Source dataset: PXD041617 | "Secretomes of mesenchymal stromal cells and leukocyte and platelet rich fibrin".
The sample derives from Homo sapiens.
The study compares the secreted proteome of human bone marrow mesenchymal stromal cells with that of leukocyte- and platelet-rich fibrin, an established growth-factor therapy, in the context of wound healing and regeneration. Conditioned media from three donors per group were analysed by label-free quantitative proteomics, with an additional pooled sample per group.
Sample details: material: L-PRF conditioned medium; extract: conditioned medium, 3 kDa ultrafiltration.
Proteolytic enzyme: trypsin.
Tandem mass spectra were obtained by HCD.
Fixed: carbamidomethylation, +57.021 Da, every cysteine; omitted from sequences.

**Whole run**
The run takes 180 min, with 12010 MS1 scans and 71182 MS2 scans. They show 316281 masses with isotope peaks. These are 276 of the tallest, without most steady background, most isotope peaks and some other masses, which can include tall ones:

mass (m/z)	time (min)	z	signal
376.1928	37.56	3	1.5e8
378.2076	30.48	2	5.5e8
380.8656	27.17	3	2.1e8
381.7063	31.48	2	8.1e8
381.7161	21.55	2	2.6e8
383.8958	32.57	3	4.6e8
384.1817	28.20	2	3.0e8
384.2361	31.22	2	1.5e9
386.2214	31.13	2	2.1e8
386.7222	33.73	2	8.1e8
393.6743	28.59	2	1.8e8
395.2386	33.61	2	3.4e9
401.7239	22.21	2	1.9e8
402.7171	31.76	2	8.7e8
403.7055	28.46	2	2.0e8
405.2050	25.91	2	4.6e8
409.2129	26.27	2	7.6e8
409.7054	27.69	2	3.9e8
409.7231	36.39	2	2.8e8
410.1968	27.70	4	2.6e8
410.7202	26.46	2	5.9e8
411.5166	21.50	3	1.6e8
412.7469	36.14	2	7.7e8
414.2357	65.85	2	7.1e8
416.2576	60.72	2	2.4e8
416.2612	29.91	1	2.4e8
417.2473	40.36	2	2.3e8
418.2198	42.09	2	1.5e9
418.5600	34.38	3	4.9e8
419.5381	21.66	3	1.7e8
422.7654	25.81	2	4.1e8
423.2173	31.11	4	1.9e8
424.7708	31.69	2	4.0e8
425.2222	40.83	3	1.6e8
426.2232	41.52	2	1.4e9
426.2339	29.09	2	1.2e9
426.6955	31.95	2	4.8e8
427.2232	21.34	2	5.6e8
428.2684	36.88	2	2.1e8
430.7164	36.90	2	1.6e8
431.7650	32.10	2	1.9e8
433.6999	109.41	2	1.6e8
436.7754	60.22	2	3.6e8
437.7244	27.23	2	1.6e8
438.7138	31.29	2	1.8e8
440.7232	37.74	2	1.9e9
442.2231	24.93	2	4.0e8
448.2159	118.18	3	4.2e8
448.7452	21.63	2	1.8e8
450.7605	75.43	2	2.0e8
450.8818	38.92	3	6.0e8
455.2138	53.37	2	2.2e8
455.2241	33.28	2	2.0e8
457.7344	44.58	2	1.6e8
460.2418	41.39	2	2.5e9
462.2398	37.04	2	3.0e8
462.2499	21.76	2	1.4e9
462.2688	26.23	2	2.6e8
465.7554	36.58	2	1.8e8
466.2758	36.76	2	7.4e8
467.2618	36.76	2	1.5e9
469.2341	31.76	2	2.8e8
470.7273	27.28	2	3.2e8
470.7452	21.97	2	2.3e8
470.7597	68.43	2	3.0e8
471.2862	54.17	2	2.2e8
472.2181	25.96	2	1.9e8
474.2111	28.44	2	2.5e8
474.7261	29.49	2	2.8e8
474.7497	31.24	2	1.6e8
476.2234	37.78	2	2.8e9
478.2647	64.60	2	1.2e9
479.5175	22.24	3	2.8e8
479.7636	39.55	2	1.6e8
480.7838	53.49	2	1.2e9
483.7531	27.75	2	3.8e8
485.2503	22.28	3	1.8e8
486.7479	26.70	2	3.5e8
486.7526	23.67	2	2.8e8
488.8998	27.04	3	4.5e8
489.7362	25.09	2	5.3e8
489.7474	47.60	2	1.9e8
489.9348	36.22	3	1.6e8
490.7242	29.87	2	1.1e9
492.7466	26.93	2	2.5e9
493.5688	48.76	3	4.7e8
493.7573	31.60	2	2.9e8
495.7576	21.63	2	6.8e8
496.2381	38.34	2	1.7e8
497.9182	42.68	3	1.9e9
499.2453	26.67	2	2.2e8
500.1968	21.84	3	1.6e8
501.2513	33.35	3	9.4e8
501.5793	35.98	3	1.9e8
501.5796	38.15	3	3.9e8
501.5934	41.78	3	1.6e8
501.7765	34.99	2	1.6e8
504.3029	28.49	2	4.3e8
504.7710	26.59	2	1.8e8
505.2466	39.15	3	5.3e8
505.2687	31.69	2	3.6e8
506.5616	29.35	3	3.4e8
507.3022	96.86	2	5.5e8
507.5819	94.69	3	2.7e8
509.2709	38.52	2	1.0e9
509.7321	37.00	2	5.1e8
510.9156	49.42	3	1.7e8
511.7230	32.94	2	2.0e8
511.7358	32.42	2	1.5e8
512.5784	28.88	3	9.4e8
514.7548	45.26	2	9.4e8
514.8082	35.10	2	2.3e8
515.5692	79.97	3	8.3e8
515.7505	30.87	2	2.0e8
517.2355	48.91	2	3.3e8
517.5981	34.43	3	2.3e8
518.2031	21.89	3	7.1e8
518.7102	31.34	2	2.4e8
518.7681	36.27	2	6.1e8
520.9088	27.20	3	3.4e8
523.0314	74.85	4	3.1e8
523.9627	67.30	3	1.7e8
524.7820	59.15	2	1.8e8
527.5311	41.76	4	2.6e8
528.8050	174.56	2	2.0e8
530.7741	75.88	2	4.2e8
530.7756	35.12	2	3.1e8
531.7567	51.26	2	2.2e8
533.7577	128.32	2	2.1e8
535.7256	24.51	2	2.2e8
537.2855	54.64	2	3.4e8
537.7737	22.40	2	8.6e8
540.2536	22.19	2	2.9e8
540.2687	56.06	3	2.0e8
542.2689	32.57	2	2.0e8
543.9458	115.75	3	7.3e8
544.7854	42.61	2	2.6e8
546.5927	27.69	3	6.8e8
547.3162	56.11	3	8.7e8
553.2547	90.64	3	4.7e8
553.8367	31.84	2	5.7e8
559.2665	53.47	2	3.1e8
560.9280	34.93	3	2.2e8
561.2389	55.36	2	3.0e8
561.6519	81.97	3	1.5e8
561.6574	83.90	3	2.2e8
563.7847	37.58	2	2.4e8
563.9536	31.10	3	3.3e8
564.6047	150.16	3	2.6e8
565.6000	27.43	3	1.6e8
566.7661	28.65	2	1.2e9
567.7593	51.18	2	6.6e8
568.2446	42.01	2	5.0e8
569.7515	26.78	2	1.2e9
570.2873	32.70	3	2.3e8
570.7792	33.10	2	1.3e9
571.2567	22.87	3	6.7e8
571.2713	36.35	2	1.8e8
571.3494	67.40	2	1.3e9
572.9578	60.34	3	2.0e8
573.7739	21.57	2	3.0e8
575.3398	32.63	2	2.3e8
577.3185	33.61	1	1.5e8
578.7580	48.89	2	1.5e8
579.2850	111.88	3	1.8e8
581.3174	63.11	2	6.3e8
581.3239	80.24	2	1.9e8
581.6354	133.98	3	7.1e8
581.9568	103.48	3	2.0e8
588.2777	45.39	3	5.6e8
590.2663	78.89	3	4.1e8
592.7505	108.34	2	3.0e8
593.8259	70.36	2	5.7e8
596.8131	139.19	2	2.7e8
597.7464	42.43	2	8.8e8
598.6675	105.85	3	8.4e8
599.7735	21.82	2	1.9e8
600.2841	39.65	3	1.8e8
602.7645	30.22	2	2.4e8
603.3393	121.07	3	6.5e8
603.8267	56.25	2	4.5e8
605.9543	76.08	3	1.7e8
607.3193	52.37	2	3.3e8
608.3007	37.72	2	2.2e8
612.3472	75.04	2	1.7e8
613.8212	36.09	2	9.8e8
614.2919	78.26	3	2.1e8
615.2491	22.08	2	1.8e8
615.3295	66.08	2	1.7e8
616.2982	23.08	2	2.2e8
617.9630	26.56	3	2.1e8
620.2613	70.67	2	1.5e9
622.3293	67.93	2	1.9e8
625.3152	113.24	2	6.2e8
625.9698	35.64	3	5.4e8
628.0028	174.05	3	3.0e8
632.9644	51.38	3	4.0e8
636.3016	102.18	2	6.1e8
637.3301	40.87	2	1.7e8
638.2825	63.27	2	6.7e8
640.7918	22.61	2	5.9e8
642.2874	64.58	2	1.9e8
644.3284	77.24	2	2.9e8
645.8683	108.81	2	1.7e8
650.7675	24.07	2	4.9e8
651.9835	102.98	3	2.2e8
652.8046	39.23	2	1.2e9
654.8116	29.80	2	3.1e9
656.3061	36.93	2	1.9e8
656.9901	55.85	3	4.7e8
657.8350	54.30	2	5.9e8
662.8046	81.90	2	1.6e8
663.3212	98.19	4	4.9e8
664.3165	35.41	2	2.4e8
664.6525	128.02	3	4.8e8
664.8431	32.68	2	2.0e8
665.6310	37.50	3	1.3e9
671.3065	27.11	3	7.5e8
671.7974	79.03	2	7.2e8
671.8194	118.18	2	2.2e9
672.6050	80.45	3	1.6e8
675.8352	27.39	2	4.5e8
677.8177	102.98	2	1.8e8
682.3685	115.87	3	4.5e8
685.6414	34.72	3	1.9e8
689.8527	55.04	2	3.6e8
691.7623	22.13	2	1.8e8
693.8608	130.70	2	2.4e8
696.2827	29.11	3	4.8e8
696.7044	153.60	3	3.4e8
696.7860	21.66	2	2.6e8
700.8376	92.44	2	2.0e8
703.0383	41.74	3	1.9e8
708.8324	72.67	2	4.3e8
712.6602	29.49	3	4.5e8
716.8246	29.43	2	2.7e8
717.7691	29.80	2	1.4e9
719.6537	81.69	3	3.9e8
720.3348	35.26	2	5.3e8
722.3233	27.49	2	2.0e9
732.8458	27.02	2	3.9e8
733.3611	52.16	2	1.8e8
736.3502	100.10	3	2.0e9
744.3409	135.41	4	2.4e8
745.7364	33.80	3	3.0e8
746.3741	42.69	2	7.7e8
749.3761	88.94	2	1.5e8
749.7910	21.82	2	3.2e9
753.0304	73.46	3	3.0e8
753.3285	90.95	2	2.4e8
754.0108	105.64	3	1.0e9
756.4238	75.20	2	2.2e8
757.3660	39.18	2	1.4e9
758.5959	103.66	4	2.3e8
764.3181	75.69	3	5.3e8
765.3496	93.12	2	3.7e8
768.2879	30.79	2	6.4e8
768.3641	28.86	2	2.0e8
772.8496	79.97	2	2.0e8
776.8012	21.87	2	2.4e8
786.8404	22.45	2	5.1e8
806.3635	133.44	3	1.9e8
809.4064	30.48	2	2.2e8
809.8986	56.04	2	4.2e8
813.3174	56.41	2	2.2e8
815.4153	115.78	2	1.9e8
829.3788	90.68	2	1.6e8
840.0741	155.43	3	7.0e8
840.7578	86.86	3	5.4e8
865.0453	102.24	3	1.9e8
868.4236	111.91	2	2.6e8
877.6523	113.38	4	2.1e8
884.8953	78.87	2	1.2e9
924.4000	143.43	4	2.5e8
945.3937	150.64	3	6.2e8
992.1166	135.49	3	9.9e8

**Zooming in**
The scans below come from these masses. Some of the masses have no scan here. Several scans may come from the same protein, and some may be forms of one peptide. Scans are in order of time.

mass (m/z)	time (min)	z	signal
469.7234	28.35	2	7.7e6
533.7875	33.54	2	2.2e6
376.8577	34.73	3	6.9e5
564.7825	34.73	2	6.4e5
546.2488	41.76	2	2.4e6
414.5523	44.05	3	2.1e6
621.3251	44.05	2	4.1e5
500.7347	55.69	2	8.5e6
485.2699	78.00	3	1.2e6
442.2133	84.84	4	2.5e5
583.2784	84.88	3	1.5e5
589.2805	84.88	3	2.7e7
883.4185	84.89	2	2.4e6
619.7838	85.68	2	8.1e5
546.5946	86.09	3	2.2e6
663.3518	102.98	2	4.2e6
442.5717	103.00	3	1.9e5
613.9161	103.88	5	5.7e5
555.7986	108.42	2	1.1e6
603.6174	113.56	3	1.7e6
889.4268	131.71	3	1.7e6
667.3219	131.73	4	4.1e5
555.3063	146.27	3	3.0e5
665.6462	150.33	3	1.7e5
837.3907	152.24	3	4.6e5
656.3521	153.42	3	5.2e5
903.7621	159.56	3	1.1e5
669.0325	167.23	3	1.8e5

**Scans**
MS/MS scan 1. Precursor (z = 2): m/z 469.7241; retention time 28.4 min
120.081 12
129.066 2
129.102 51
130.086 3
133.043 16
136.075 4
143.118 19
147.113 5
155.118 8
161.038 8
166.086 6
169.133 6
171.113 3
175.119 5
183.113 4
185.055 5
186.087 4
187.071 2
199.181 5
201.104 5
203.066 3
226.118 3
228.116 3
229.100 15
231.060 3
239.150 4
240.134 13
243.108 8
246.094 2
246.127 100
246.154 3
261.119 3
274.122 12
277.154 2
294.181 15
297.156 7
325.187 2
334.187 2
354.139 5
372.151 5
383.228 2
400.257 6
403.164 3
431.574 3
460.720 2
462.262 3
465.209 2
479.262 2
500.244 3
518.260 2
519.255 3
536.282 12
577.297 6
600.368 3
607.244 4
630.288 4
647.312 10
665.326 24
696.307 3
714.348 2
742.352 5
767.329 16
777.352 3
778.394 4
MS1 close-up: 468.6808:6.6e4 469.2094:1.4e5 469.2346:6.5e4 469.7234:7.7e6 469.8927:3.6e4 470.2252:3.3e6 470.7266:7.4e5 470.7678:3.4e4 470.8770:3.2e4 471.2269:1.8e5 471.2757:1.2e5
Likeliest peptide: CIEGGQKF, probability 0.95
Source protein: Pleckstrin (PLEK, P08567)
Interpreted peaks:
166.086 y1
294.181 y2
479.262 y4
240.134 y4^2+
536.282 y5
665.326 y6
274.122 b2
403.164 b3
277.154 y2-NH3
519.255 y5-NH3
647.312 y6-H2O
133.043 a1
246.127 a2
460.720 p-H2O^2+
186.087 GQ internal
187.071 EG internal
243.108 GGQ internal
372.151 EGGQ internal
120.081 immonium F

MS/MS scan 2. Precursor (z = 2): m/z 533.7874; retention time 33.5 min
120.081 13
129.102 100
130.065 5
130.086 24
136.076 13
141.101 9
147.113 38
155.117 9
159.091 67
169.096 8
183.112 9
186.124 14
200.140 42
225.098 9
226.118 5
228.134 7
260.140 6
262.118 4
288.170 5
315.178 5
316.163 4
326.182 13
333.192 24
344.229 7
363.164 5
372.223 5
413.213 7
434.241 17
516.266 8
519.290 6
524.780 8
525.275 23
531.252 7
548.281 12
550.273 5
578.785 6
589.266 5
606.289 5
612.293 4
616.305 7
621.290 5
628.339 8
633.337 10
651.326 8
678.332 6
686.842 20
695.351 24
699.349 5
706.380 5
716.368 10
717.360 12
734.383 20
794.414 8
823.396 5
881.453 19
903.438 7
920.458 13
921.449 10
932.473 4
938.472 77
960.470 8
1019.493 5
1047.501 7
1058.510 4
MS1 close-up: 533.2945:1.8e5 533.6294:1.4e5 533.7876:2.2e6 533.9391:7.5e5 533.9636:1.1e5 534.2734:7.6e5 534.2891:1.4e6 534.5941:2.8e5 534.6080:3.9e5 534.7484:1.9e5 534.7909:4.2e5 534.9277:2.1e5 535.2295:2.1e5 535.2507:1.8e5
Likeliest peptide: KGSVFNTWK, probability 0.99
Source protein: Pleckstrin (PLEK, P08567)
Interpreted peaks:
147.113 y1
333.192 y2
434.241 y3
548.281 y4
695.351 y5
794.414 y6
881.453 y7
938.472 y8
186.124 b2
372.223 b4
519.290 b5
633.337 b6
734.383 b7
920.458 b8
129.102 y1-H2O
130.086 y1-NH3
316.163 y2-NH3
531.252 y4-NH3
678.332 y5-NH3
921.449 y8-NH3
169.096 b2-NH3
616.305 b6-NH3
716.368 b7-H2O
717.360 b7-NH3
903.438 b8-NH3
344.229 a4
524.780 p-H2O^2+
525.275 p-NH3^2+
262.118 FN internal
363.164 FNT internal
120.081 immonium F
159.091 immonium W

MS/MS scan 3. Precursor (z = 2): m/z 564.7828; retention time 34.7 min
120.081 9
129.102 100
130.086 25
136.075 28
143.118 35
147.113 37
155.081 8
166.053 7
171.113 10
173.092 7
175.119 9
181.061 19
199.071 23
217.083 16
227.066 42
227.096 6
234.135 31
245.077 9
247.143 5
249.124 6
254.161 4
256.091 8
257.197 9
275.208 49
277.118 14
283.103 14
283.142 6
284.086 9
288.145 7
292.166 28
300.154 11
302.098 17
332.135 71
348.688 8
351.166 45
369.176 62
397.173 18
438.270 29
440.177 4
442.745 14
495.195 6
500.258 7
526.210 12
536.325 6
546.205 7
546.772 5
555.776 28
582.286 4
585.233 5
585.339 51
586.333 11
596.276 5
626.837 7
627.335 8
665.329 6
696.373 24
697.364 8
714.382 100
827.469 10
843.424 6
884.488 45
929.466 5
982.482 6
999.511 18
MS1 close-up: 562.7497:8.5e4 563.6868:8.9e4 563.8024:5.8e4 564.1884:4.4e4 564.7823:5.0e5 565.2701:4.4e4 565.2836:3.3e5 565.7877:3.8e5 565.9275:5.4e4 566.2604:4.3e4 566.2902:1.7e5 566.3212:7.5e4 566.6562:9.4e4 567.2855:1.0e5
Likeliest peptide: EDGIEFYKK, probability 0.99
Source protein: Pleckstrin (PLEK, P08567)
Interpreted peaks:
147.113 y1
275.208 y2
438.270 y3
585.339 y4
714.382 y5
827.469 y6
884.488 y7
442.745 y7^2+
999.511 y8
500.258 y8^2+
245.077 b2
302.098 b3
129.102 y1-H2O
130.086 y1-NH3
257.197 y2-H2O
696.373 y5-H2O
348.688 y5-H2O^2+
982.482 y8-NH3
227.066 b2-H2O
284.086 b3-H2O
397.173 b4-H2O
526.210 b5-H2O
217.083 a2
555.776 p-H2O^2+
143.118 GI-CO internal
171.113 GI internal
249.124 EF-CO internal
277.118 EF internal
292.166 YK internal
300.154 GIE internal
120.081 immonium F
136.075 immonium Y

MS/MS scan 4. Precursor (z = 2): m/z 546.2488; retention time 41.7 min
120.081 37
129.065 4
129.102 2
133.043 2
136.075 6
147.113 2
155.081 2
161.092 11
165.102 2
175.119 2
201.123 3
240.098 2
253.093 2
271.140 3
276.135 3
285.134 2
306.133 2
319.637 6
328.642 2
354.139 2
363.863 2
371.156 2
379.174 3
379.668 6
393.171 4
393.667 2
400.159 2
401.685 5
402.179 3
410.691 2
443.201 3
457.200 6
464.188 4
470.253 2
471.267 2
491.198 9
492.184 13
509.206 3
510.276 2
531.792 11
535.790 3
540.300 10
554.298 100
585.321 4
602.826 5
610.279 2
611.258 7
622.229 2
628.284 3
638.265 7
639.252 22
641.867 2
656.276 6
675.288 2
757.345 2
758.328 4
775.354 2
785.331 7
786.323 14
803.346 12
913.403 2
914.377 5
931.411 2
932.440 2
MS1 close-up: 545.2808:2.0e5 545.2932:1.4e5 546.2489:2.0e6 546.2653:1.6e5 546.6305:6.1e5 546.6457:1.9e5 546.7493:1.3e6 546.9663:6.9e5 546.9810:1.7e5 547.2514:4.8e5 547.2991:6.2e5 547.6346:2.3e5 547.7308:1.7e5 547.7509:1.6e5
Likeliest peptide: QQDHFFQAA, probability 0.98
Source protein: Pleckstrin (PLEK, P08567)
Interpreted peaks:
161.092 y2
509.206 b4
656.276 b5
328.642 b5^2+
803.346 b6
402.179 b6^2+
931.411 b7
271.140 y3-H2O
240.098 b2-NH3
354.139 b3-H2O
491.198 b4-H2O
492.184 b4-NH3
638.265 b5-H2O
639.252 b5-NH3
319.637 b5-H2O^2+
785.331 b6-H2O
786.323 b6-NH3
393.171 b6-H2O^2+
393.667 b6-NH3^2+
913.403 b7-H2O
914.377 b7-NH3
457.200 b7-H2O^2+
628.284 a5
775.354 a6
253.093 DH internal
276.135 FQ internal
285.134 HF internal
400.159 DHF internal
120.081 immonium F

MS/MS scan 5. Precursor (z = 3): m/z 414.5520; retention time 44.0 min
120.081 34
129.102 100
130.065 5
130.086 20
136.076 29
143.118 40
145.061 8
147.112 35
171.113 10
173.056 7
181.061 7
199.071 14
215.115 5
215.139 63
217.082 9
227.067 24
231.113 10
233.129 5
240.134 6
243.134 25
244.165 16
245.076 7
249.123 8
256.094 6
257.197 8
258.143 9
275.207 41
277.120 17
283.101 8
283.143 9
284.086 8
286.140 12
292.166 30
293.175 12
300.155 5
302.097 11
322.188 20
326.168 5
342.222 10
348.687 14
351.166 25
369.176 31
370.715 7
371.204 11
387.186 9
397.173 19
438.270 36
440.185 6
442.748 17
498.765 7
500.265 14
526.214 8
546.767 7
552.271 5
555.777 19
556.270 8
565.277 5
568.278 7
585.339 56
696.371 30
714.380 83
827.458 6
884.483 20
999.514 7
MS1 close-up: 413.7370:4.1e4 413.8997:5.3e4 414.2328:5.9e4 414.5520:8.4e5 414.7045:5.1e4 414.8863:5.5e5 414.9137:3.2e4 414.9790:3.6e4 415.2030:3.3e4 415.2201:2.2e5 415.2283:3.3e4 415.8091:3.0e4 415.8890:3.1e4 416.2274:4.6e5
Compared with scan 3, this peptide measures about 113.08 Da heavier. The peaks in common include scan 3's y3, y4, y5, y6, y7, y7^2+, y8 and y8^2+.
Likeliest peptide: LEDGIEFYKK, probability 0.99
Source protein: Pleckstrin (PLEK, P08567)
Interpreted peaks:
147.112 y1
275.207 y2
438.270 y3
585.339 y4
293.175 y4^2+
714.380 y5
827.458 y6
884.483 y7
442.748 y7^2+
999.514 y8
500.265 y8^2+
243.134 b2
129.102 y1-H2O
130.086 y1-NH3
257.197 y2-H2O
696.371 y5-H2O
348.687 y5-H2O^2+
555.777 y9-H2O^2+
556.270 y9-NH3^2+
397.173 b4-H2O
215.139 a2
143.118 GI-CO internal
145.061 DG-CO internal
171.113 GI internal
173.056 DG internal
217.082 ED-CO internal
227.067 ED-H2O internal
245.076 ED internal
249.123 EF-CO internal
277.120 EF internal
284.086 EDG-H2O internal
286.140 DGI internal
292.166 YK internal
300.155 GIE internal
302.097 EDG internal
568.278 EFYK internal
120.081 immonium F
136.076 immonium Y

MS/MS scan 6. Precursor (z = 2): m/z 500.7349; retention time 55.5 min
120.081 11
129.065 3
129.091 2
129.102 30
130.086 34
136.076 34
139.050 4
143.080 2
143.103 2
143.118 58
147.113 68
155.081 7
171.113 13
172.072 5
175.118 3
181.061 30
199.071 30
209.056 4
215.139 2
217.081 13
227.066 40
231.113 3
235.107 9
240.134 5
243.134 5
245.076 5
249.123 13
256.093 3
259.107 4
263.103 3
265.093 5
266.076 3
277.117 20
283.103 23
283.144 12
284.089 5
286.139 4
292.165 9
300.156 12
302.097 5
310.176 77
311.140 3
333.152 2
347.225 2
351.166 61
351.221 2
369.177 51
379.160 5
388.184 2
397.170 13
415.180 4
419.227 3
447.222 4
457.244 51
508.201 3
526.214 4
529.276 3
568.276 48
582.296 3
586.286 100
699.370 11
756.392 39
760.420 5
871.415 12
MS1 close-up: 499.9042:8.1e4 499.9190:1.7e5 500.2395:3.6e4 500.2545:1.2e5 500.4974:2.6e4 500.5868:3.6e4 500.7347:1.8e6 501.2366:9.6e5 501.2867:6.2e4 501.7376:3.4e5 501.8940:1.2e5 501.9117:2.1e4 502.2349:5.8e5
Compared with scan 3, this peptide measures about 128.10 Da lighter. Shared peaks include scan 3's b2, b3 and y1. Moved by the same mass: scan 3's y3 to 310.176 (y2 here), y4 to 457.244 (y3 here), y5 to 586.286 (y4 here), y6 to 699.370 (y5 here), y7 to 756.392 (y6 here).
Likeliest peptide: EDGIEFYK, probability 0.99
Source protein: Pleckstrin (PLEK, P08567)
Interpreted peaks:
147.113 y1
310.176 y2
457.244 y3
586.286 y4
699.370 y5
756.392 y6
871.415 y7
245.076 b2
302.097 b3
415.180 b4
129.102 y1-H2O
130.086 y1-NH3
292.165 y2-H2O
568.276 y4-H2O
227.066 b2-H2O
284.089 b3-H2O
397.170 b4-H2O
526.214 b5-H2O
217.081 a2
143.118 GI-CO internal
171.113 GI internal
215.139 IE-CO internal
243.134 IE internal
249.123 EF-CO internal
259.107 EF-H2O internal
277.117 EF internal
283.144 FY-CO internal
286.139 DGI internal
300.156 GIE internal
311.140 FY internal
447.222 GIEF internal
120.081 immonium F
136.076 immonium Y

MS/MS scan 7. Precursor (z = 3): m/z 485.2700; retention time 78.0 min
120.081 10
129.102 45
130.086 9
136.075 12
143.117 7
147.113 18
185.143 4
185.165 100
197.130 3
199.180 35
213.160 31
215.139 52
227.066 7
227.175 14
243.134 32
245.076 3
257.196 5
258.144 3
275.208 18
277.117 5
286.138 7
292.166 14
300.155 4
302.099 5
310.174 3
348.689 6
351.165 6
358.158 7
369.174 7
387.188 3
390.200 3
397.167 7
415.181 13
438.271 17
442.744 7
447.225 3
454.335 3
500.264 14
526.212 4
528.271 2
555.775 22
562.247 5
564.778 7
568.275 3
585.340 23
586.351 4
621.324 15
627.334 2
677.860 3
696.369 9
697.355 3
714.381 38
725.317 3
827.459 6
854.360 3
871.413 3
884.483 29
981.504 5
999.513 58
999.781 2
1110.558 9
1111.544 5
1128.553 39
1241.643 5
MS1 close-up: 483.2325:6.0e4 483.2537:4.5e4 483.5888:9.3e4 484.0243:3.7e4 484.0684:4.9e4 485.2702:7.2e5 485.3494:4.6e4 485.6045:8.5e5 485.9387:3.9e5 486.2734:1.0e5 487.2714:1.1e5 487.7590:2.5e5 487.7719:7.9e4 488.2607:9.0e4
Against scan 5, this peptide measures about 212.15 Da heavier. Recurring here: scan 5's y3, y4, y5, y6, y7, y7^2+, y8 and y8^2+.
Likeliest peptide: VLLEDGIEFYKK, probability 0.99
Source protein: Pleckstrin (PLEK, P08567)
Interpreted peaks:
147.113 y1
275.208 y2
438.271 y3
585.340 y4
714.381 y5
827.459 y6
884.483 y7
442.744 y7^2+
999.513 y8
500.264 y8^2+
1128.553 y9
564.778 y9^2+
1241.643 y10
621.324 y10^2+
677.860 y11^2+
213.160 b2
627.334 b6
129.102 y1-H2O
130.086 y1-NH3
257.196 y2-H2O
696.369 y5-H2O
697.355 y5-NH3
348.689 y5-H2O^2+
981.504 y8-H2O
1110.558 y9-H2O
555.775 y9-H2O^2+
185.165 a2
199.180 LL-CO internal
215.139 LE-CO internal
227.066 ED-H2O internal
227.175 LL internal
243.134 LE internal
245.076 ED internal
277.117 EF internal
286.138 DGI internal
292.166 YK internal
300.155 GIE internal
302.099 EDG internal
358.158 LED internal
390.200 IEF internal
415.181 LEDG internal
447.225 GIEF internal
568.275 EFYK internal
120.081 immonium F
136.075 immonium Y

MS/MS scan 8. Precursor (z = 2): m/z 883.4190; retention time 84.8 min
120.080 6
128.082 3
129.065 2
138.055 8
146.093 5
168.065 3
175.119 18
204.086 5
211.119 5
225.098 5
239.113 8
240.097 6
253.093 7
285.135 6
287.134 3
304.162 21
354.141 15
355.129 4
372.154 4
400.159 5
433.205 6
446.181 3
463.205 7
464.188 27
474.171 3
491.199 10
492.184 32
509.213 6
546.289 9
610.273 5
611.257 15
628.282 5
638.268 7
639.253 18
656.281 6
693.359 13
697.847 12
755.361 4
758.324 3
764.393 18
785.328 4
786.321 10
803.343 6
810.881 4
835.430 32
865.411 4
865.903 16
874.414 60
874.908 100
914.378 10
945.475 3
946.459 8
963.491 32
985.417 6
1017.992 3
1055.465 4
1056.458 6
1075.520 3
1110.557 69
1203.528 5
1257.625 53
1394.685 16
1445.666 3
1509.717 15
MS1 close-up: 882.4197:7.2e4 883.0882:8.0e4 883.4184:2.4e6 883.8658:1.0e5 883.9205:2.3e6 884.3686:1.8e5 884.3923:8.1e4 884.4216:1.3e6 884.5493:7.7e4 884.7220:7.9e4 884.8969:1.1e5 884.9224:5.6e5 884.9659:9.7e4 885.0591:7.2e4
Relative to scan 4, this peptide measures about 674.34 Da heavier. Recurring here: scan 4's b4, b5 and b6. Shifted by that mass: that scan's y2 to 835.430 (y7 here).
Likeliest peptide: QQDHFFQAAFLEER, probability 0.99
Source protein: Pleckstrin (PLEK, P08567)
Interpreted peaks:
175.119 y1
304.162 y2
433.205 y3
546.289 y4
693.359 y5
764.393 y6
835.430 y7
963.491 y8
1110.557 y9
1257.625 y10
1394.685 y11
697.847 y11^2+
1509.717 y12
755.361 y12^2+
372.154 b3
509.213 b4
656.281 b5
803.343 b6
287.134 y2-NH3
945.475 y8-H2O
946.459 y8-NH3
810.881 y13-NH3^2+
239.113 b2-H2O
240.097 b2-NH3
354.141 b3-H2O
355.129 b3-NH3
491.199 b4-H2O
492.184 b4-NH3
638.268 b5-H2O
639.253 b5-NH3
786.321 b6-NH3
914.378 b7-NH3
985.417 b8-NH3
1055.465 b9-H2O
1056.458 b9-NH3
1203.528 b10-NH3
628.282 a5
874.414 p-H2O^2+
874.908 p-NH3^2+
225.098 DH-CO internal
253.093 DH internal
285.135 HF internal
400.159 DHF internal
120.080 immonium F

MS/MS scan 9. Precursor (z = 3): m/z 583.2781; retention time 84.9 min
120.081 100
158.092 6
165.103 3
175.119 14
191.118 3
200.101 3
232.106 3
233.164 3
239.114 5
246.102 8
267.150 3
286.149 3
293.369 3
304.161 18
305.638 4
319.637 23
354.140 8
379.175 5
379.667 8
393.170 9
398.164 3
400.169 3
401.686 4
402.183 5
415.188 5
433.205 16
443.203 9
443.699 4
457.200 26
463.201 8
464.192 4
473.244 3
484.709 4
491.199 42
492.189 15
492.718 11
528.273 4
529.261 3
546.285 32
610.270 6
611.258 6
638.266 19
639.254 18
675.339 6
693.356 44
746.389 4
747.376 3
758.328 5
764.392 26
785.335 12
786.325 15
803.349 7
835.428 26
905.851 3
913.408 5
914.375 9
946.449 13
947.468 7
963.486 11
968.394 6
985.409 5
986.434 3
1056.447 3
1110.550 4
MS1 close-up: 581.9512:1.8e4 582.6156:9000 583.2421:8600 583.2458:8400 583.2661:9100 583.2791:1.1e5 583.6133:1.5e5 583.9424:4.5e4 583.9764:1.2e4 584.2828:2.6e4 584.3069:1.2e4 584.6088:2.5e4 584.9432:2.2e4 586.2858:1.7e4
Compared with scan 8, the neutral mass is about 18.01 Da lighter. Shared peaks include that scan's y2, y3, y4, y5, y6, y7, y8 and y9. Moved by the same mass: scan 8's b3 to 354.140, b4 to 491.199, b5 to 638.266, b6 to 785.335.
Likeliest peptide: QQD[Dehydrated]HFFQAAFLEER, probability 0.80
Source protein: Pleckstrin (PLEK, P08567), if the peptide is right
Interpreted peaks:
175.119 y1
304.161 y2
433.205 y3
546.285 y4
693.356 y5
764.392 y6
835.428 y7
963.486 y8
1110.550 y9
354.140 b3
491.199 b4
246.102 b4^2+
638.266 b5
319.637 b5^2+
785.335 b6
393.170 b6^2+
457.200 b7^2+
492.718 b8^2+
158.092 y1-NH3
286.149 y2-H2O
415.188 y3-H2O
528.273 y4-H2O
529.261 y4-NH3
675.339 y5-H2O
746.389 y6-H2O
473.244 y8-H2O^2+
239.114 b2-H2O
463.201 a4
610.270 a5
200.101 QA internal
120.081 immonium F

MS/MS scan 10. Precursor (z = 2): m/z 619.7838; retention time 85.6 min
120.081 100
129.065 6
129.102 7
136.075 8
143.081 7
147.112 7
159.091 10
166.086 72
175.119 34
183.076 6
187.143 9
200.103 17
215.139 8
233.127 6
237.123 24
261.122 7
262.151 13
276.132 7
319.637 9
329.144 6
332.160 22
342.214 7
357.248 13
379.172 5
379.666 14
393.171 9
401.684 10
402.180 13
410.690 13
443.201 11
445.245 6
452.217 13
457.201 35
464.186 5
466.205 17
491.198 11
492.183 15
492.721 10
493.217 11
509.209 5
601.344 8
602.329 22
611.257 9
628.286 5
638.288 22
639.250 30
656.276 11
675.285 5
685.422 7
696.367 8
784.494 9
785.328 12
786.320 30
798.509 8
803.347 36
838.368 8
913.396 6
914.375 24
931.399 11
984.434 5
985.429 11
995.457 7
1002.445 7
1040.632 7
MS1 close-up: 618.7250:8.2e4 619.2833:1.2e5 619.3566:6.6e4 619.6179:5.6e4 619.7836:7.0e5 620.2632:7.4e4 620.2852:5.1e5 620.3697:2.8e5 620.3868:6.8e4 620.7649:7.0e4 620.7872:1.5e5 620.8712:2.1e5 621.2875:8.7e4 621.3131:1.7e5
Relative to scan 4, the neutral mass is about 147.07 Da heavier. Shared peaks include that scan's b4, b5, b6, b6^2+ and b7.
Likeliest peptide: QQDHFFQAAF, probability 0.99
Source protein: Pleckstrin (PLEK, P08567)
Interpreted peaks:
166.086 y1
237.123 y2
509.209 b4
656.276 b5
803.347 b6
402.180 b6^2+
931.399 b7
466.205 b7^2+
1002.445 b8
491.198 b4-H2O
492.183 b4-NH3
639.250 b5-NH3
319.637 b5-H2O^2+
785.328 b6-H2O
786.320 b6-NH3
393.171 b6-H2O^2+
913.396 b7-H2O
914.375 b7-NH3
457.201 b7-H2O^2+
984.434 b8-H2O
492.721 b8-H2O^2+
493.217 b8-NH3^2+
628.286 a5
143.081 AA internal
200.103 QA internal
276.132 FQ internal
120.081 immonium F

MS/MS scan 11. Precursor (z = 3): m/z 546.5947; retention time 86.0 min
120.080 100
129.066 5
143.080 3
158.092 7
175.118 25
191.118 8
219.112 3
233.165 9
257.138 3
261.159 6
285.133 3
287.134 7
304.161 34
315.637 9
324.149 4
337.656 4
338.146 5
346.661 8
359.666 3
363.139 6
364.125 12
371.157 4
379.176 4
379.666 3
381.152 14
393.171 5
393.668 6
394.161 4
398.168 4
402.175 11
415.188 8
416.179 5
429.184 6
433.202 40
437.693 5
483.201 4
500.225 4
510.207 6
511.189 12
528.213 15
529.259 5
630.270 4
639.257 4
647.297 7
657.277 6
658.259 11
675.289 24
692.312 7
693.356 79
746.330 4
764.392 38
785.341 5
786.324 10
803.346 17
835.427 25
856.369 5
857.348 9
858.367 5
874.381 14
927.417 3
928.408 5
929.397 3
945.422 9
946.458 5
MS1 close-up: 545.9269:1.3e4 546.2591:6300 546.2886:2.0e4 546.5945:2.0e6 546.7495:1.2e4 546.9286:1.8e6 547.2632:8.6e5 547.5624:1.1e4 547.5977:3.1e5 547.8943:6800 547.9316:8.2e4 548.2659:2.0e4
Compared with scan 8, this peptide measures about 128.06 Da lighter. The peaks in common include scan 8's y1, y2, y3, y5, y6 and y7. Moved by the same mass: that scan's b4 to 381.152 (b3 here), b5 to 528.213 (b4 here), b6 to 675.289 (b5 here).
Likeliest peptide: QDHFFQAAFLEER, probability 0.99
Source protein: Pleckstrin (PLEK, P08567)
Interpreted peaks:
175.118 y1
304.161 y2
433.202 y3
693.356 y5
764.392 y6
835.427 y7
381.152 b3
528.213 b4
675.289 b5
338.146 b5^2+
803.346 b6
402.175 b6^2+
874.381 b7
437.693 b7^2+
945.422 b8
158.092 y1-NH3
287.134 y2-NH3
415.188 y3-H2O
416.179 y3-NH3
529.259 y4-NH3
946.458 y8-NH3
363.139 b3-H2O
364.125 b3-NH3
510.207 b4-H2O
511.189 b4-NH3
657.277 b5-H2O
658.259 b5-NH3
785.341 b6-H2O
786.324 b6-NH3
393.171 b6-H2O^2+
393.668 b6-NH3^2+
856.369 b7-H2O
857.348 b7-NH3
429.184 b7-NH3^2+
927.417 b8-H2O
500.225 a4
143.080 AA internal
191.118 AF-CO internal
219.112 AF internal
233.165 FL-CO internal
257.138 HF-CO internal
261.159 FL internal
285.133 HF internal
120.080 immonium F

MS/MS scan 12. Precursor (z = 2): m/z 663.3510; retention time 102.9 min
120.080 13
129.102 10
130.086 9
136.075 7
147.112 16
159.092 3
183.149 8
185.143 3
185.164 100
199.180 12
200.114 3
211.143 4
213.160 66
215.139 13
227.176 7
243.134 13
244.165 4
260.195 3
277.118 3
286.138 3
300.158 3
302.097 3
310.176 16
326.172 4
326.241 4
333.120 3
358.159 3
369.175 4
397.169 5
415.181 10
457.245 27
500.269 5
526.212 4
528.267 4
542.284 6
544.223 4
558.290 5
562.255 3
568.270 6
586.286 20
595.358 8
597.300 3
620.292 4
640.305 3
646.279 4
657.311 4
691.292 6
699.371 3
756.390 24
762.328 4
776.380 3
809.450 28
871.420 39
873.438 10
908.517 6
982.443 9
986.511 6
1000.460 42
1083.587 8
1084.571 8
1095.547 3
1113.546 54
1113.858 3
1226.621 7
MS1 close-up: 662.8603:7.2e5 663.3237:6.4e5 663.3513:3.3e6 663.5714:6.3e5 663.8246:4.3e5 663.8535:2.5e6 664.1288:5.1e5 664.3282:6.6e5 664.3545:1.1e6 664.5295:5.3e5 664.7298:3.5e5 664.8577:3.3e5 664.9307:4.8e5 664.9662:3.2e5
Against scan 7, this peptide measures about 128.10 Da lighter. Shared peaks include that scan's b2 and y1. Moved by the same mass: scan 7's y3 to 310.176 (y2 here), y4 to 457.245 (y3 here), y5 to 586.286 (y4 here), y6 to 699.371 (y5 here), y7 to 756.390 (y6 here).
Likeliest peptide: VLLEDGIEFYK, probability 0.99
Source protein: Pleckstrin (PLEK, P08567)
Interpreted peaks:
147.112 y1
310.176 y2
457.245 y3
586.286 y4
699.371 y5
756.390 y6
871.420 y7
1000.460 y8
1113.546 y9
1226.621 y10
213.160 b2
326.241 b3
129.102 y1-H2O
130.086 y1-NH3
568.270 y4-H2O
982.443 y8-H2O
185.164 a2
199.180 LL-CO internal
215.139 LE-CO internal
227.176 LL internal
243.134 LE internal
277.118 EF internal
286.138 DGI internal
302.097 EDG internal
358.159 LED internal
415.181 LEDG internal
120.080 immonium F
136.075 immonium Y

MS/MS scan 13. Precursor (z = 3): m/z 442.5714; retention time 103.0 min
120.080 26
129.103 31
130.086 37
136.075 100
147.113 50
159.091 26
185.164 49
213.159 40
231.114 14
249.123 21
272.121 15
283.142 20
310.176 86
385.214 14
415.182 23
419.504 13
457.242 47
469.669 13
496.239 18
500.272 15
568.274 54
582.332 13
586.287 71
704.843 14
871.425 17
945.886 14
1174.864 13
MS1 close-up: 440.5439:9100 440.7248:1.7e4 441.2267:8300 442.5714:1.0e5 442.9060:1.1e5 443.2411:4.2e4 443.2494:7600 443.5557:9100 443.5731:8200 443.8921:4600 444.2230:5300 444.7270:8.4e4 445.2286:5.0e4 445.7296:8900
The same neutral mass as scan 12, at another charge and at about the same time. The peaks in common include scan 12's b2, y1, y2, y3, y4 and y7.
Likeliest peptide: VLLEDGIEFYK, probability 0.99
Source protein: Pleckstrin (PLEK, P08567)
Interpreted peaks:
147.113 y1
310.176 y2
457.242 y3
586.287 y4
871.425 y7
213.159 b2
129.103 y1-H2O
130.086 y1-NH3
568.274 y4-H2O
185.164 a2
415.182 LEDG internal
120.080 immonium F
136.075 immonium Y

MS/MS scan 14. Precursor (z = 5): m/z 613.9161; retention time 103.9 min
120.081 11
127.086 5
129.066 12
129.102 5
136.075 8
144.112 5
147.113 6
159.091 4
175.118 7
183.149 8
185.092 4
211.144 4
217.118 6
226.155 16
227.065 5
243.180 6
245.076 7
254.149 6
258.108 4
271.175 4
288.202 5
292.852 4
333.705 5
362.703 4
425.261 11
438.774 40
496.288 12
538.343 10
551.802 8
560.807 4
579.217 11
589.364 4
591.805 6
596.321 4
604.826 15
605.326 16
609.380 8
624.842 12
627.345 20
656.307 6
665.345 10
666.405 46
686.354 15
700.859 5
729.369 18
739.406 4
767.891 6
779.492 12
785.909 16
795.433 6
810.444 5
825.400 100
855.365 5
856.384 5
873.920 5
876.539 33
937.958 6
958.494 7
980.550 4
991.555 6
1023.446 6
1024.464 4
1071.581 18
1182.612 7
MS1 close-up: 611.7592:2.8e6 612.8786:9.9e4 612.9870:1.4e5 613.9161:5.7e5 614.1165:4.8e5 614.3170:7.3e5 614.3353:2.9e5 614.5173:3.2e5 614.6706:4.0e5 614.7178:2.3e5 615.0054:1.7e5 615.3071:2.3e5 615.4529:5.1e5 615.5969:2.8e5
Likeliest peptide: ILREDPAYLHYYDPAGAEDPLGAIHLR, probability 0.99
Source protein: Pleckstrin (PLEK, P08567)
Interpreted peaks:
175.118 y1
288.202 y2
425.261 y3
538.343 y4
609.380 y5
666.405 y6
333.705 y6^2+
779.492 y7
876.539 y8
438.774 y8^2+
292.852 y8^3+
991.555 y9
496.288 y9^2+
560.807 y10^2+
596.321 y11^2+
624.842 y12^2+
627.345 b5
362.703 b6^2+
795.433 b7
958.494 b8
1071.581 b9
604.826 b10^2+
686.354 b11^2+
767.891 b12^2+
825.400 b13^2+
873.920 b14^2+
937.958 b16^2+
271.175 y2-NH3
551.802 y10-H2O^2+
129.066 AG internal
183.149 PL-CO internal
211.144 PL internal
227.065 ED-H2O internal
245.076 ED internal
258.108 GAE internal
579.217 HYYD internal
136.075 immonium Y
605.326 b10^2+ 13C

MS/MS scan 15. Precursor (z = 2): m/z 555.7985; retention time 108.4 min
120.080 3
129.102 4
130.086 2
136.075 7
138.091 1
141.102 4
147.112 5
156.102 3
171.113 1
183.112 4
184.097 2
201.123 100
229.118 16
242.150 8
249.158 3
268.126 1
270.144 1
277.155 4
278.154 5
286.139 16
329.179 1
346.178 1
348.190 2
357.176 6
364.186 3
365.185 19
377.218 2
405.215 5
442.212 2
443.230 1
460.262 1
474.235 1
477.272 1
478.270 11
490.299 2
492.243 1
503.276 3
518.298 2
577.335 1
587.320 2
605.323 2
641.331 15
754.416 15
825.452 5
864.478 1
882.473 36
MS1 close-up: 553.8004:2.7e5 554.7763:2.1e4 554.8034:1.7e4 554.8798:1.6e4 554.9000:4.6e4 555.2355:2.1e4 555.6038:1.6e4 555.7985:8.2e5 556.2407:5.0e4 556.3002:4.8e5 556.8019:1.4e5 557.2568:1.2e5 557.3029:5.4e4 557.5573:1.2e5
Likeliest peptide: DLGALYLSMK, probability 0.99
Source protein: Pleckstrin (PLEK, P08567)
Interpreted peaks:
147.112 y1
278.154 y2
365.185 y3
478.270 y4
641.331 y5
754.416 y6
825.452 y7
882.473 y8
229.118 b2
286.139 b3
357.176 b4
129.102 y1-H2O
130.086 y1-NH3
460.262 y4-H2O
268.126 b3-H2O
201.123 a2
329.179 a4
171.113 LG internal
242.150 LGA internal
249.158 LY-CO internal
277.155 LY internal
346.178 YLS-H2O internal
348.190 ALY internal
364.186 YLS internal
405.215 GALY internal
477.272 LYLS internal
136.075 immonium Y

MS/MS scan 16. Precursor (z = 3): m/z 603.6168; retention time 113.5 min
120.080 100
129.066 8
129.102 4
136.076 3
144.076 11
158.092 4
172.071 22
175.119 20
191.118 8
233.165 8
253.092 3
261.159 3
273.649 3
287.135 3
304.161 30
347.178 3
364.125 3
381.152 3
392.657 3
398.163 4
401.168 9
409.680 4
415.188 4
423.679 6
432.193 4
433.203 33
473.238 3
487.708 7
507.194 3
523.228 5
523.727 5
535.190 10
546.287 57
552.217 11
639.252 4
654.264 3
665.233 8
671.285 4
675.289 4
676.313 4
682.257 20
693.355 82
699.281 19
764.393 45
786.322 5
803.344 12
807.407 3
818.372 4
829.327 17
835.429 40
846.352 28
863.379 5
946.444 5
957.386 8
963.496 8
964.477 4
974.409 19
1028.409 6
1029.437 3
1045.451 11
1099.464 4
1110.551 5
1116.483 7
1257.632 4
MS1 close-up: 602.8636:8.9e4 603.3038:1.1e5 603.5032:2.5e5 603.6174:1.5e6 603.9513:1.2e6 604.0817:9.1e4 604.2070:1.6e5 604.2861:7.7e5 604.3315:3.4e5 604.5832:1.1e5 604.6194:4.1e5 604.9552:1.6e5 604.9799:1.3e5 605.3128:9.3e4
Against scan 8, the neutral mass is about 43.01 Da heavier. Shared peaks include scan 8's y3, y4, y5, y6, y7, y8, y9 and y10. Moved by the same mass: that scan's b4 to 552.217, b5 to 699.281, b6 to 846.352.
Likeliest peptide: [Carbamyl]-QQDHFFQAAFLEER, probability 0.65
Source protein: Pleckstrin (PLEK, P08567), if the peptide is right
Interpreted peaks:
175.119 y1
304.161 y2
433.203 y3
546.287 y4
273.649 y4^2+
693.355 y5
347.178 y5^2+
764.393 y6
835.429 y7
963.496 y8
1110.551 y9
1257.632 y10
172.071 b1
552.217 b4
699.281 b5
846.352 b6
423.679 b6^2+
974.409 b7
487.708 b7^2+
1045.451 b8
523.228 b8^2+
1116.483 b9
158.092 y1-NH3
287.135 y2-NH3
415.188 y3-H2O
473.238 y8-H2O^2+
535.190 b4-NH3
682.257 b5-NH3
829.327 b6-NH3
957.386 b7-NH3
1099.464 b9-NH3
144.076 a1
671.285 a5
233.165 FL-CO internal
253.092 DH internal
261.159 FL internal
381.152 QDH internal
120.080 immonium F
523.727 b8^2+ 13C

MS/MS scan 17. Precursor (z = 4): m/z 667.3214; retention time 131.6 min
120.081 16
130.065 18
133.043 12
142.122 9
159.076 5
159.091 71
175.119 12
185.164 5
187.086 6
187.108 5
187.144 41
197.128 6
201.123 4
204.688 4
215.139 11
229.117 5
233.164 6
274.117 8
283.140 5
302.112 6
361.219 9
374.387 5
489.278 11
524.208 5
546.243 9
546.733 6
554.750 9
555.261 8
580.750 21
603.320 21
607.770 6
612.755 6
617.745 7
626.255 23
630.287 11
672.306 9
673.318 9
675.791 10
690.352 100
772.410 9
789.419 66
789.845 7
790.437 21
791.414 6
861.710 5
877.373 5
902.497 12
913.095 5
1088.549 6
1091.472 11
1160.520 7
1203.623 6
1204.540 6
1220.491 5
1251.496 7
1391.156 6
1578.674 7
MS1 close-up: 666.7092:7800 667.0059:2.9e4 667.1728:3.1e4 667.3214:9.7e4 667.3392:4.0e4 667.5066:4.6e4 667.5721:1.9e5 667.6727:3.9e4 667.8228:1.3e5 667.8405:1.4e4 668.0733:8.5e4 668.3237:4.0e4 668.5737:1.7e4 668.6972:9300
Likeliest peptide: IFNHCFTGNCVIDWLVSNQSVR, probability 0.99
Source protein: Pleckstrin (PLEK, P08567)
Interpreted peaks:
175.119 y1
361.219 y3
489.278 y4
603.320 y5
690.352 y6
789.419 y7
902.497 y8
1091.472 b9
546.243 b9^2+
1251.496 b10
626.255 b10^2+
675.791 b11^2+
1578.674 b13
789.845 b13^2+
617.745 b10-NH3^2+
233.164 a2
159.076 TG internal
187.108 VS internal
201.123 ID-CO internal
229.117 ID internal
274.117 DW-CO internal
302.112 DW internal
120.081 immonium F
133.043 immonium C(cam)
159.091 immonium W

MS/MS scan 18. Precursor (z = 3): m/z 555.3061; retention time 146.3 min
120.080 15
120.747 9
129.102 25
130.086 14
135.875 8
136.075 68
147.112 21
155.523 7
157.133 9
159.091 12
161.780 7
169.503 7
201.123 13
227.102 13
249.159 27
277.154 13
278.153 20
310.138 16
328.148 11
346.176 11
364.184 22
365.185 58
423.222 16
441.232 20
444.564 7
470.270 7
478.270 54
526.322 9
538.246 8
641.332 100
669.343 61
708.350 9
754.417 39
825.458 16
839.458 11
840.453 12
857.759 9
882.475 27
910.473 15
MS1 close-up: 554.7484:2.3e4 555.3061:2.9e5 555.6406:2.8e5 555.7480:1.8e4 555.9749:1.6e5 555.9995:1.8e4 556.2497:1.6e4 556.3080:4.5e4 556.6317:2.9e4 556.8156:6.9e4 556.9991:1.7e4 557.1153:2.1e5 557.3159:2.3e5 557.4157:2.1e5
Compared with scan 15, this peptide measures about 553.31 Da heavier. The peaks in common include scan 15's y1, y2, y3, y4, y5, y6, y7 and y8. Moved by the same mass: that scan's b3 to 839.458 (b8 here), b4 to 910.473 (b9 here).
Likeliest peptide: LPETIDLGALYLSMK, probability 0.99
Source protein: Pleckstrin (PLEK, P08567)
Interpreted peaks:
147.112 y1
278.153 y2
365.185 y3
478.270 y4
641.332 y5
754.417 y6
825.458 y7
882.475 y8
441.232 b4
669.343 b6
839.458 b8
910.473 b9
129.102 y1-H2O
130.086 y1-NH3
423.222 b4-H2O
201.123 LS internal
227.102 PE internal
249.159 LY-CO internal
277.154 LY internal
310.138 PET-H2O internal
328.148 PET internal
346.176 YLS-H2O internal
364.184 YLS internal
136.075 immonium Y

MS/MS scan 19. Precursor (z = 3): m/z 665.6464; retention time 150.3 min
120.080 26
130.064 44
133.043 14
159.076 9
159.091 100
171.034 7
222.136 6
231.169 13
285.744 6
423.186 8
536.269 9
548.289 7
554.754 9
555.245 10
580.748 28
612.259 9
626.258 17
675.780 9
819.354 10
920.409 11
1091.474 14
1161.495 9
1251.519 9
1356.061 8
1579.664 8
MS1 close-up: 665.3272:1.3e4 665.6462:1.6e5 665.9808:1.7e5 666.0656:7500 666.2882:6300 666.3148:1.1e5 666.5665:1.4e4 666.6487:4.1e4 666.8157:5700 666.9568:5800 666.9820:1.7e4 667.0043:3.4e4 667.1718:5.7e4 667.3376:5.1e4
Compared with scan 17, the neutral mass is about 671.34 Da lighter. Recurring here: that scan's b9, b10, b10^2+ and b11^2+.
Likeliest peptide: IFNHCFTGNCVIDWLV, probability 0.90
Source protein: Pleckstrin (PLEK, P08567)
Interpreted peaks:
231.169 y2
819.354 b6
920.409 b7
1091.474 b9
1251.519 b10
626.258 b10^2+
675.780 b11^2+
159.076 TG internal
120.080 immonium F
133.043 immonium C(cam)
159.091 immonium W

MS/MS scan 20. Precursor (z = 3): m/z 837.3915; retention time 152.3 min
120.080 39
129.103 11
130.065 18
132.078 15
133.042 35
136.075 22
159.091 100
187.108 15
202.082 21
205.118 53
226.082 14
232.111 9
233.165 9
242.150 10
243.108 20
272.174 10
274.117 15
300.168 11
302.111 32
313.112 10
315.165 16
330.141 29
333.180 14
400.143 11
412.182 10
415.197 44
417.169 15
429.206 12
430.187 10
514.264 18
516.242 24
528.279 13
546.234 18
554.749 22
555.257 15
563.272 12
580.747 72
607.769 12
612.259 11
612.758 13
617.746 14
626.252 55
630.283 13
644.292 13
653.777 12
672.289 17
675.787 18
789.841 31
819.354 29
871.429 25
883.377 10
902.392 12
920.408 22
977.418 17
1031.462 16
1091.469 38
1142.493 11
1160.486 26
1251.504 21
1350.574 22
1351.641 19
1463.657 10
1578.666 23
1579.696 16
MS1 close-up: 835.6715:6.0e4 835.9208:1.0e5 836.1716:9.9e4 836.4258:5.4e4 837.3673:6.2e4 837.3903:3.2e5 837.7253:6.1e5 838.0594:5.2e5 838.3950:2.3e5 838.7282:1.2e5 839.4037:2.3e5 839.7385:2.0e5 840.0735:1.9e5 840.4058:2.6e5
Relative to scan 17, the neutral mass is about 156.10 Da lighter. The peaks in common include scan 17's b9, b9^2+, b10, b10^2+, b11^2+, b13 and b13^2+. Moved by the same mass: that scan's y3 to 205.118 (y2 here), y4 to 333.180 (y3 here).
Likeliest peptide: IFNHCFTGNCVIDWLVSNQSV, probability 0.99
Source protein: Pleckstrin (PLEK, P08567)
Interpreted peaks:
205.118 y2
333.180 y3
672.289 b5
819.354 b6
920.408 b7
977.418 b8
1091.469 b9
546.234 b9^2+
1251.504 b10
626.252 b10^2+
1350.574 b11
675.787 b11^2+
1463.657 b12
1578.666 b13
789.841 b13^2+
187.108 y2-H2O
315.165 y3-H2O
429.206 y4-H2O
430.187 y4-NH3
516.242 y5-H2O
902.392 b7-H2O
617.746 b10-NH3^2+
233.165 a2
644.292 a5
202.082 SN internal
243.108 NQ internal
272.174 WL-CO internal
274.117 DW-CO internal
300.168 WL internal
302.111 DW internal
330.141 SNQ internal
415.197 IDW internal
417.169 SNQS internal
514.264 VIDW internal
528.279 IDWL internal
120.080 immonium F
133.042 immonium C(cam)
159.091 immonium W

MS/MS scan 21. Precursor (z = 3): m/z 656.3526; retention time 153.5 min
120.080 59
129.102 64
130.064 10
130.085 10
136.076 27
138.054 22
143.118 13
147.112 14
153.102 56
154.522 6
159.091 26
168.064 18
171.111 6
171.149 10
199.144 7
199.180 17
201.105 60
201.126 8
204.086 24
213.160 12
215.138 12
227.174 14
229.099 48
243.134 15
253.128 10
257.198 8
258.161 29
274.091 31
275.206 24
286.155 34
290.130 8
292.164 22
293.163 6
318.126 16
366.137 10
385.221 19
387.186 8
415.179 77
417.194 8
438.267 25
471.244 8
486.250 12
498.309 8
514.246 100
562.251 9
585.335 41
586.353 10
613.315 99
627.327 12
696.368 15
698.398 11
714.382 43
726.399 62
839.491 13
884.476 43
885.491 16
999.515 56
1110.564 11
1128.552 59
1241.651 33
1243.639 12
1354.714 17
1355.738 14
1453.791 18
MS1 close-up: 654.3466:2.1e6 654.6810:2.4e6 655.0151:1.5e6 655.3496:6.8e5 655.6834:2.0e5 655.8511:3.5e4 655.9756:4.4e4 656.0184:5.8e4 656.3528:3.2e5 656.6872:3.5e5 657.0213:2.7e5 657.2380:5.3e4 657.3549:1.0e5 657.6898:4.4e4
Relative to scan 7, this peptide measures about 513.25 Da heavier. Recurring here: scan 7's y2, y3, y4, y5, y7, y8, y9 and y10. Shifted by that mass: scan 7's b2 to 726.399 (b6 here).
Likeliest peptide: PMWVVLLEDGIEFYKK, probability 0.99
Source protein: Pleckstrin (PLEK, P08567)
Interpreted peaks:
147.112 y1
275.206 y2
438.267 y3
585.335 y4
714.382 y5
884.476 y7
999.515 y8
1128.552 y9
1241.651 y10
1354.714 y11
1453.791 y12
229.099 b2
415.179 b3
514.246 b4
613.315 b5
726.399 b6
839.491 b7
129.102 y1-H2O
130.085 y1-NH3
257.198 y2-H2O
696.368 y5-H2O
201.105 a2
387.186 a3
486.250 a4
143.118 GI-CO internal
171.111 GI internal
171.149 VV-CO internal
199.144 VV internal
199.180 LL-CO internal
213.160 VL internal
215.138 LE-CO internal
227.174 LL internal
243.134 LE internal
258.161 WV-CO internal
286.155 WV internal
290.130 MW-CO internal
292.164 YK internal
318.126 MW internal
385.221 WVV internal
417.194 MWV internal
471.244 LLED internal
498.309 WVVL internal
120.080 immonium F
136.076 immonium Y
159.091 immonium W

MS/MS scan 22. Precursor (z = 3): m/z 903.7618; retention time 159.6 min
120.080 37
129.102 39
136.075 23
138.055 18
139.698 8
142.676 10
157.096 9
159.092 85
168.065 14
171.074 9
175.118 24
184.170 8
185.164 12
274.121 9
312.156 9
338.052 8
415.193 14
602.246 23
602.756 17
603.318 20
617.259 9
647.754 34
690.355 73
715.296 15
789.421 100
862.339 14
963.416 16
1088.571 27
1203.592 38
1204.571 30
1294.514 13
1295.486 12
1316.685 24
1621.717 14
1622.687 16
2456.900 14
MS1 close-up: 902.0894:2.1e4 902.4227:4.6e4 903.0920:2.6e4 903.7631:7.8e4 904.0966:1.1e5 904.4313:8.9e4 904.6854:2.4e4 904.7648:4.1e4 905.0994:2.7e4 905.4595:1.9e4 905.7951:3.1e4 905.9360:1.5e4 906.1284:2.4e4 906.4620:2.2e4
Compared with scan 17, the neutral mass is about 43.01 Da heavier. Shared peaks include that scan's y1, y5, y6 and y7. Moved by the same mass, divided by the ion's charge: that scan's b10 to 1294.514, b10^2+ to 647.754.
Likeliest peptide: [Carbamyl]-IFNHCFTGNCVIDWLVSNQSVR, probability 0.85
Source protein: Pleckstrin (PLEK, P08567)
Interpreted peaks:
175.118 y1
603.318 y5
690.355 y6
789.421 y7
1088.571 y9
1203.592 y10
1316.685 y11
157.096 b1
715.296 b5
963.416 b7
1294.514 b10
647.754 b10^2+
1621.717 b13
129.102 a1
120.080 immonium F
159.092 immonium W

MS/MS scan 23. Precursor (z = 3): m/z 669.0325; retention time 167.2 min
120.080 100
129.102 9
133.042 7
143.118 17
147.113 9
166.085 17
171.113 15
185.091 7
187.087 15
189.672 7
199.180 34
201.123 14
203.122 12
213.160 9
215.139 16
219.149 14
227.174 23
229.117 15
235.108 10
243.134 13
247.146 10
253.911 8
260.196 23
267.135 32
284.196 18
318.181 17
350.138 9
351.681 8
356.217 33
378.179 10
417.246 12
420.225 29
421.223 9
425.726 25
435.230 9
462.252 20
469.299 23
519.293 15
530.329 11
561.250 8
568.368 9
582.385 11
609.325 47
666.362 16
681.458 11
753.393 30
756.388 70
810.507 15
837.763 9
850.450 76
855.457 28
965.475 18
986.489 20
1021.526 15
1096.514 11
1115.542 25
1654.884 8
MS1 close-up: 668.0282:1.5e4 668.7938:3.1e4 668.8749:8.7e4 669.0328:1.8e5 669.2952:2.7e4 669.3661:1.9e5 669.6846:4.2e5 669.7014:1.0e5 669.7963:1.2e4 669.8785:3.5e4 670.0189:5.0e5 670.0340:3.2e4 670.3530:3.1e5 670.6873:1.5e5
Likeliest peptide: LIEILVEVMDPSFVCLK, probability 0.99
Source protein: Prosaposin (PSAP, P07602)
Interpreted peaks:
147.113 y1
260.196 y2
420.225 y3
519.293 y4
666.362 y5
753.393 y6
850.450 y7
425.726 y7^2+
965.475 y8
1096.514 y9
227.174 b2
356.217 b3
469.299 b4
582.385 b5
681.458 b6
810.507 b7
129.102 y1-H2O
199.180 a2
185.091 PS internal
201.123 VE-CO internal
213.160 LV internal
215.139 IE-CO internal
229.117 VE internal
235.108 SF internal
243.134 IE internal
120.080 immonium F
133.042 immonium C(cam)

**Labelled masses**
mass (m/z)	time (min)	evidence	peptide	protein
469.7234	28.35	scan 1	CIEGGQKF	PLEK
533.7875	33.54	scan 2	KGSVFNTWK	PLEK
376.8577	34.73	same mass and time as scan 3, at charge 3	EDGIEFYKK	PLEK
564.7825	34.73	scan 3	EDGIEFYKK	PLEK
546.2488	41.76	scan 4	QQDHFFQAA	PLEK
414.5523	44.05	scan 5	LEDGIEFYKK	PLEK
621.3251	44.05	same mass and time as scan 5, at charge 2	LEDGIEFYKK	PLEK
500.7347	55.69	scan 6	EDGIEFYK	PLEK
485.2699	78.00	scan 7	VLLEDGIEFYKK	PLEK
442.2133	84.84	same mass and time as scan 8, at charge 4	QQDHFFQAAFLEER	PLEK
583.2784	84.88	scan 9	QQD[Dehydrated]HFFQAAFLEER (uncertain)	PLEK, if the peptide is right
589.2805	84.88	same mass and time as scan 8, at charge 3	QQDHFFQAAFLEER	PLEK
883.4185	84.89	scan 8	QQDHFFQAAFLEER	PLEK
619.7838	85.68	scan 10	QQDHFFQAAF	PLEK
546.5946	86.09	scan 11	QDHFFQAAFLEER	PLEK
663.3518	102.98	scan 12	VLLEDGIEFYK	PLEK
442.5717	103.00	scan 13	VLLEDGIEFYK	PLEK
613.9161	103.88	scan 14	ILREDPAYLHYYDPAGAEDPLGAIHLR	PLEK
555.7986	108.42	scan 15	DLGALYLSMK	PLEK
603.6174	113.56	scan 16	[Carbamyl]-QQDHFFQAAFLEER (uncertain)	PLEK, if the peptide is right
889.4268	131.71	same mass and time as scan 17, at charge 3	IFNHCFTGNCVIDWLVSNQSVR	PLEK
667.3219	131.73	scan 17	IFNHCFTGNCVIDWLVSNQSVR	PLEK
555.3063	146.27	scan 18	LPETIDLGALYLSMK	PLEK
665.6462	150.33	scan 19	IFNHCFTGNCVIDWLV	PLEK
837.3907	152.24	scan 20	IFNHCFTGNCVIDWLVSNQSV	PLEK
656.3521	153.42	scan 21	PMWVVLLEDGIEFYKK	PLEK
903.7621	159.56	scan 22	[Carbamyl]-IFNHCFTGNCVIDWLVSNQSVR	PLEK
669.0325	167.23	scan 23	LIEILVEVMDPSFVCLK	PSAP

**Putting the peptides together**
- Scans 1, 2, 3, 4, 5, 6, 7, 8, 10, 11, 12, 13, 14, 15, 17, 18, 19, 20, 21 and 22: 18 peptides of Pleckstrin (PLEK, P08567). These scans cover residues 14-38, 76-89, 102-109, 120-134, 151-172 and 267-293 of its 350 residues. Scans 9 and 16 may belong here too.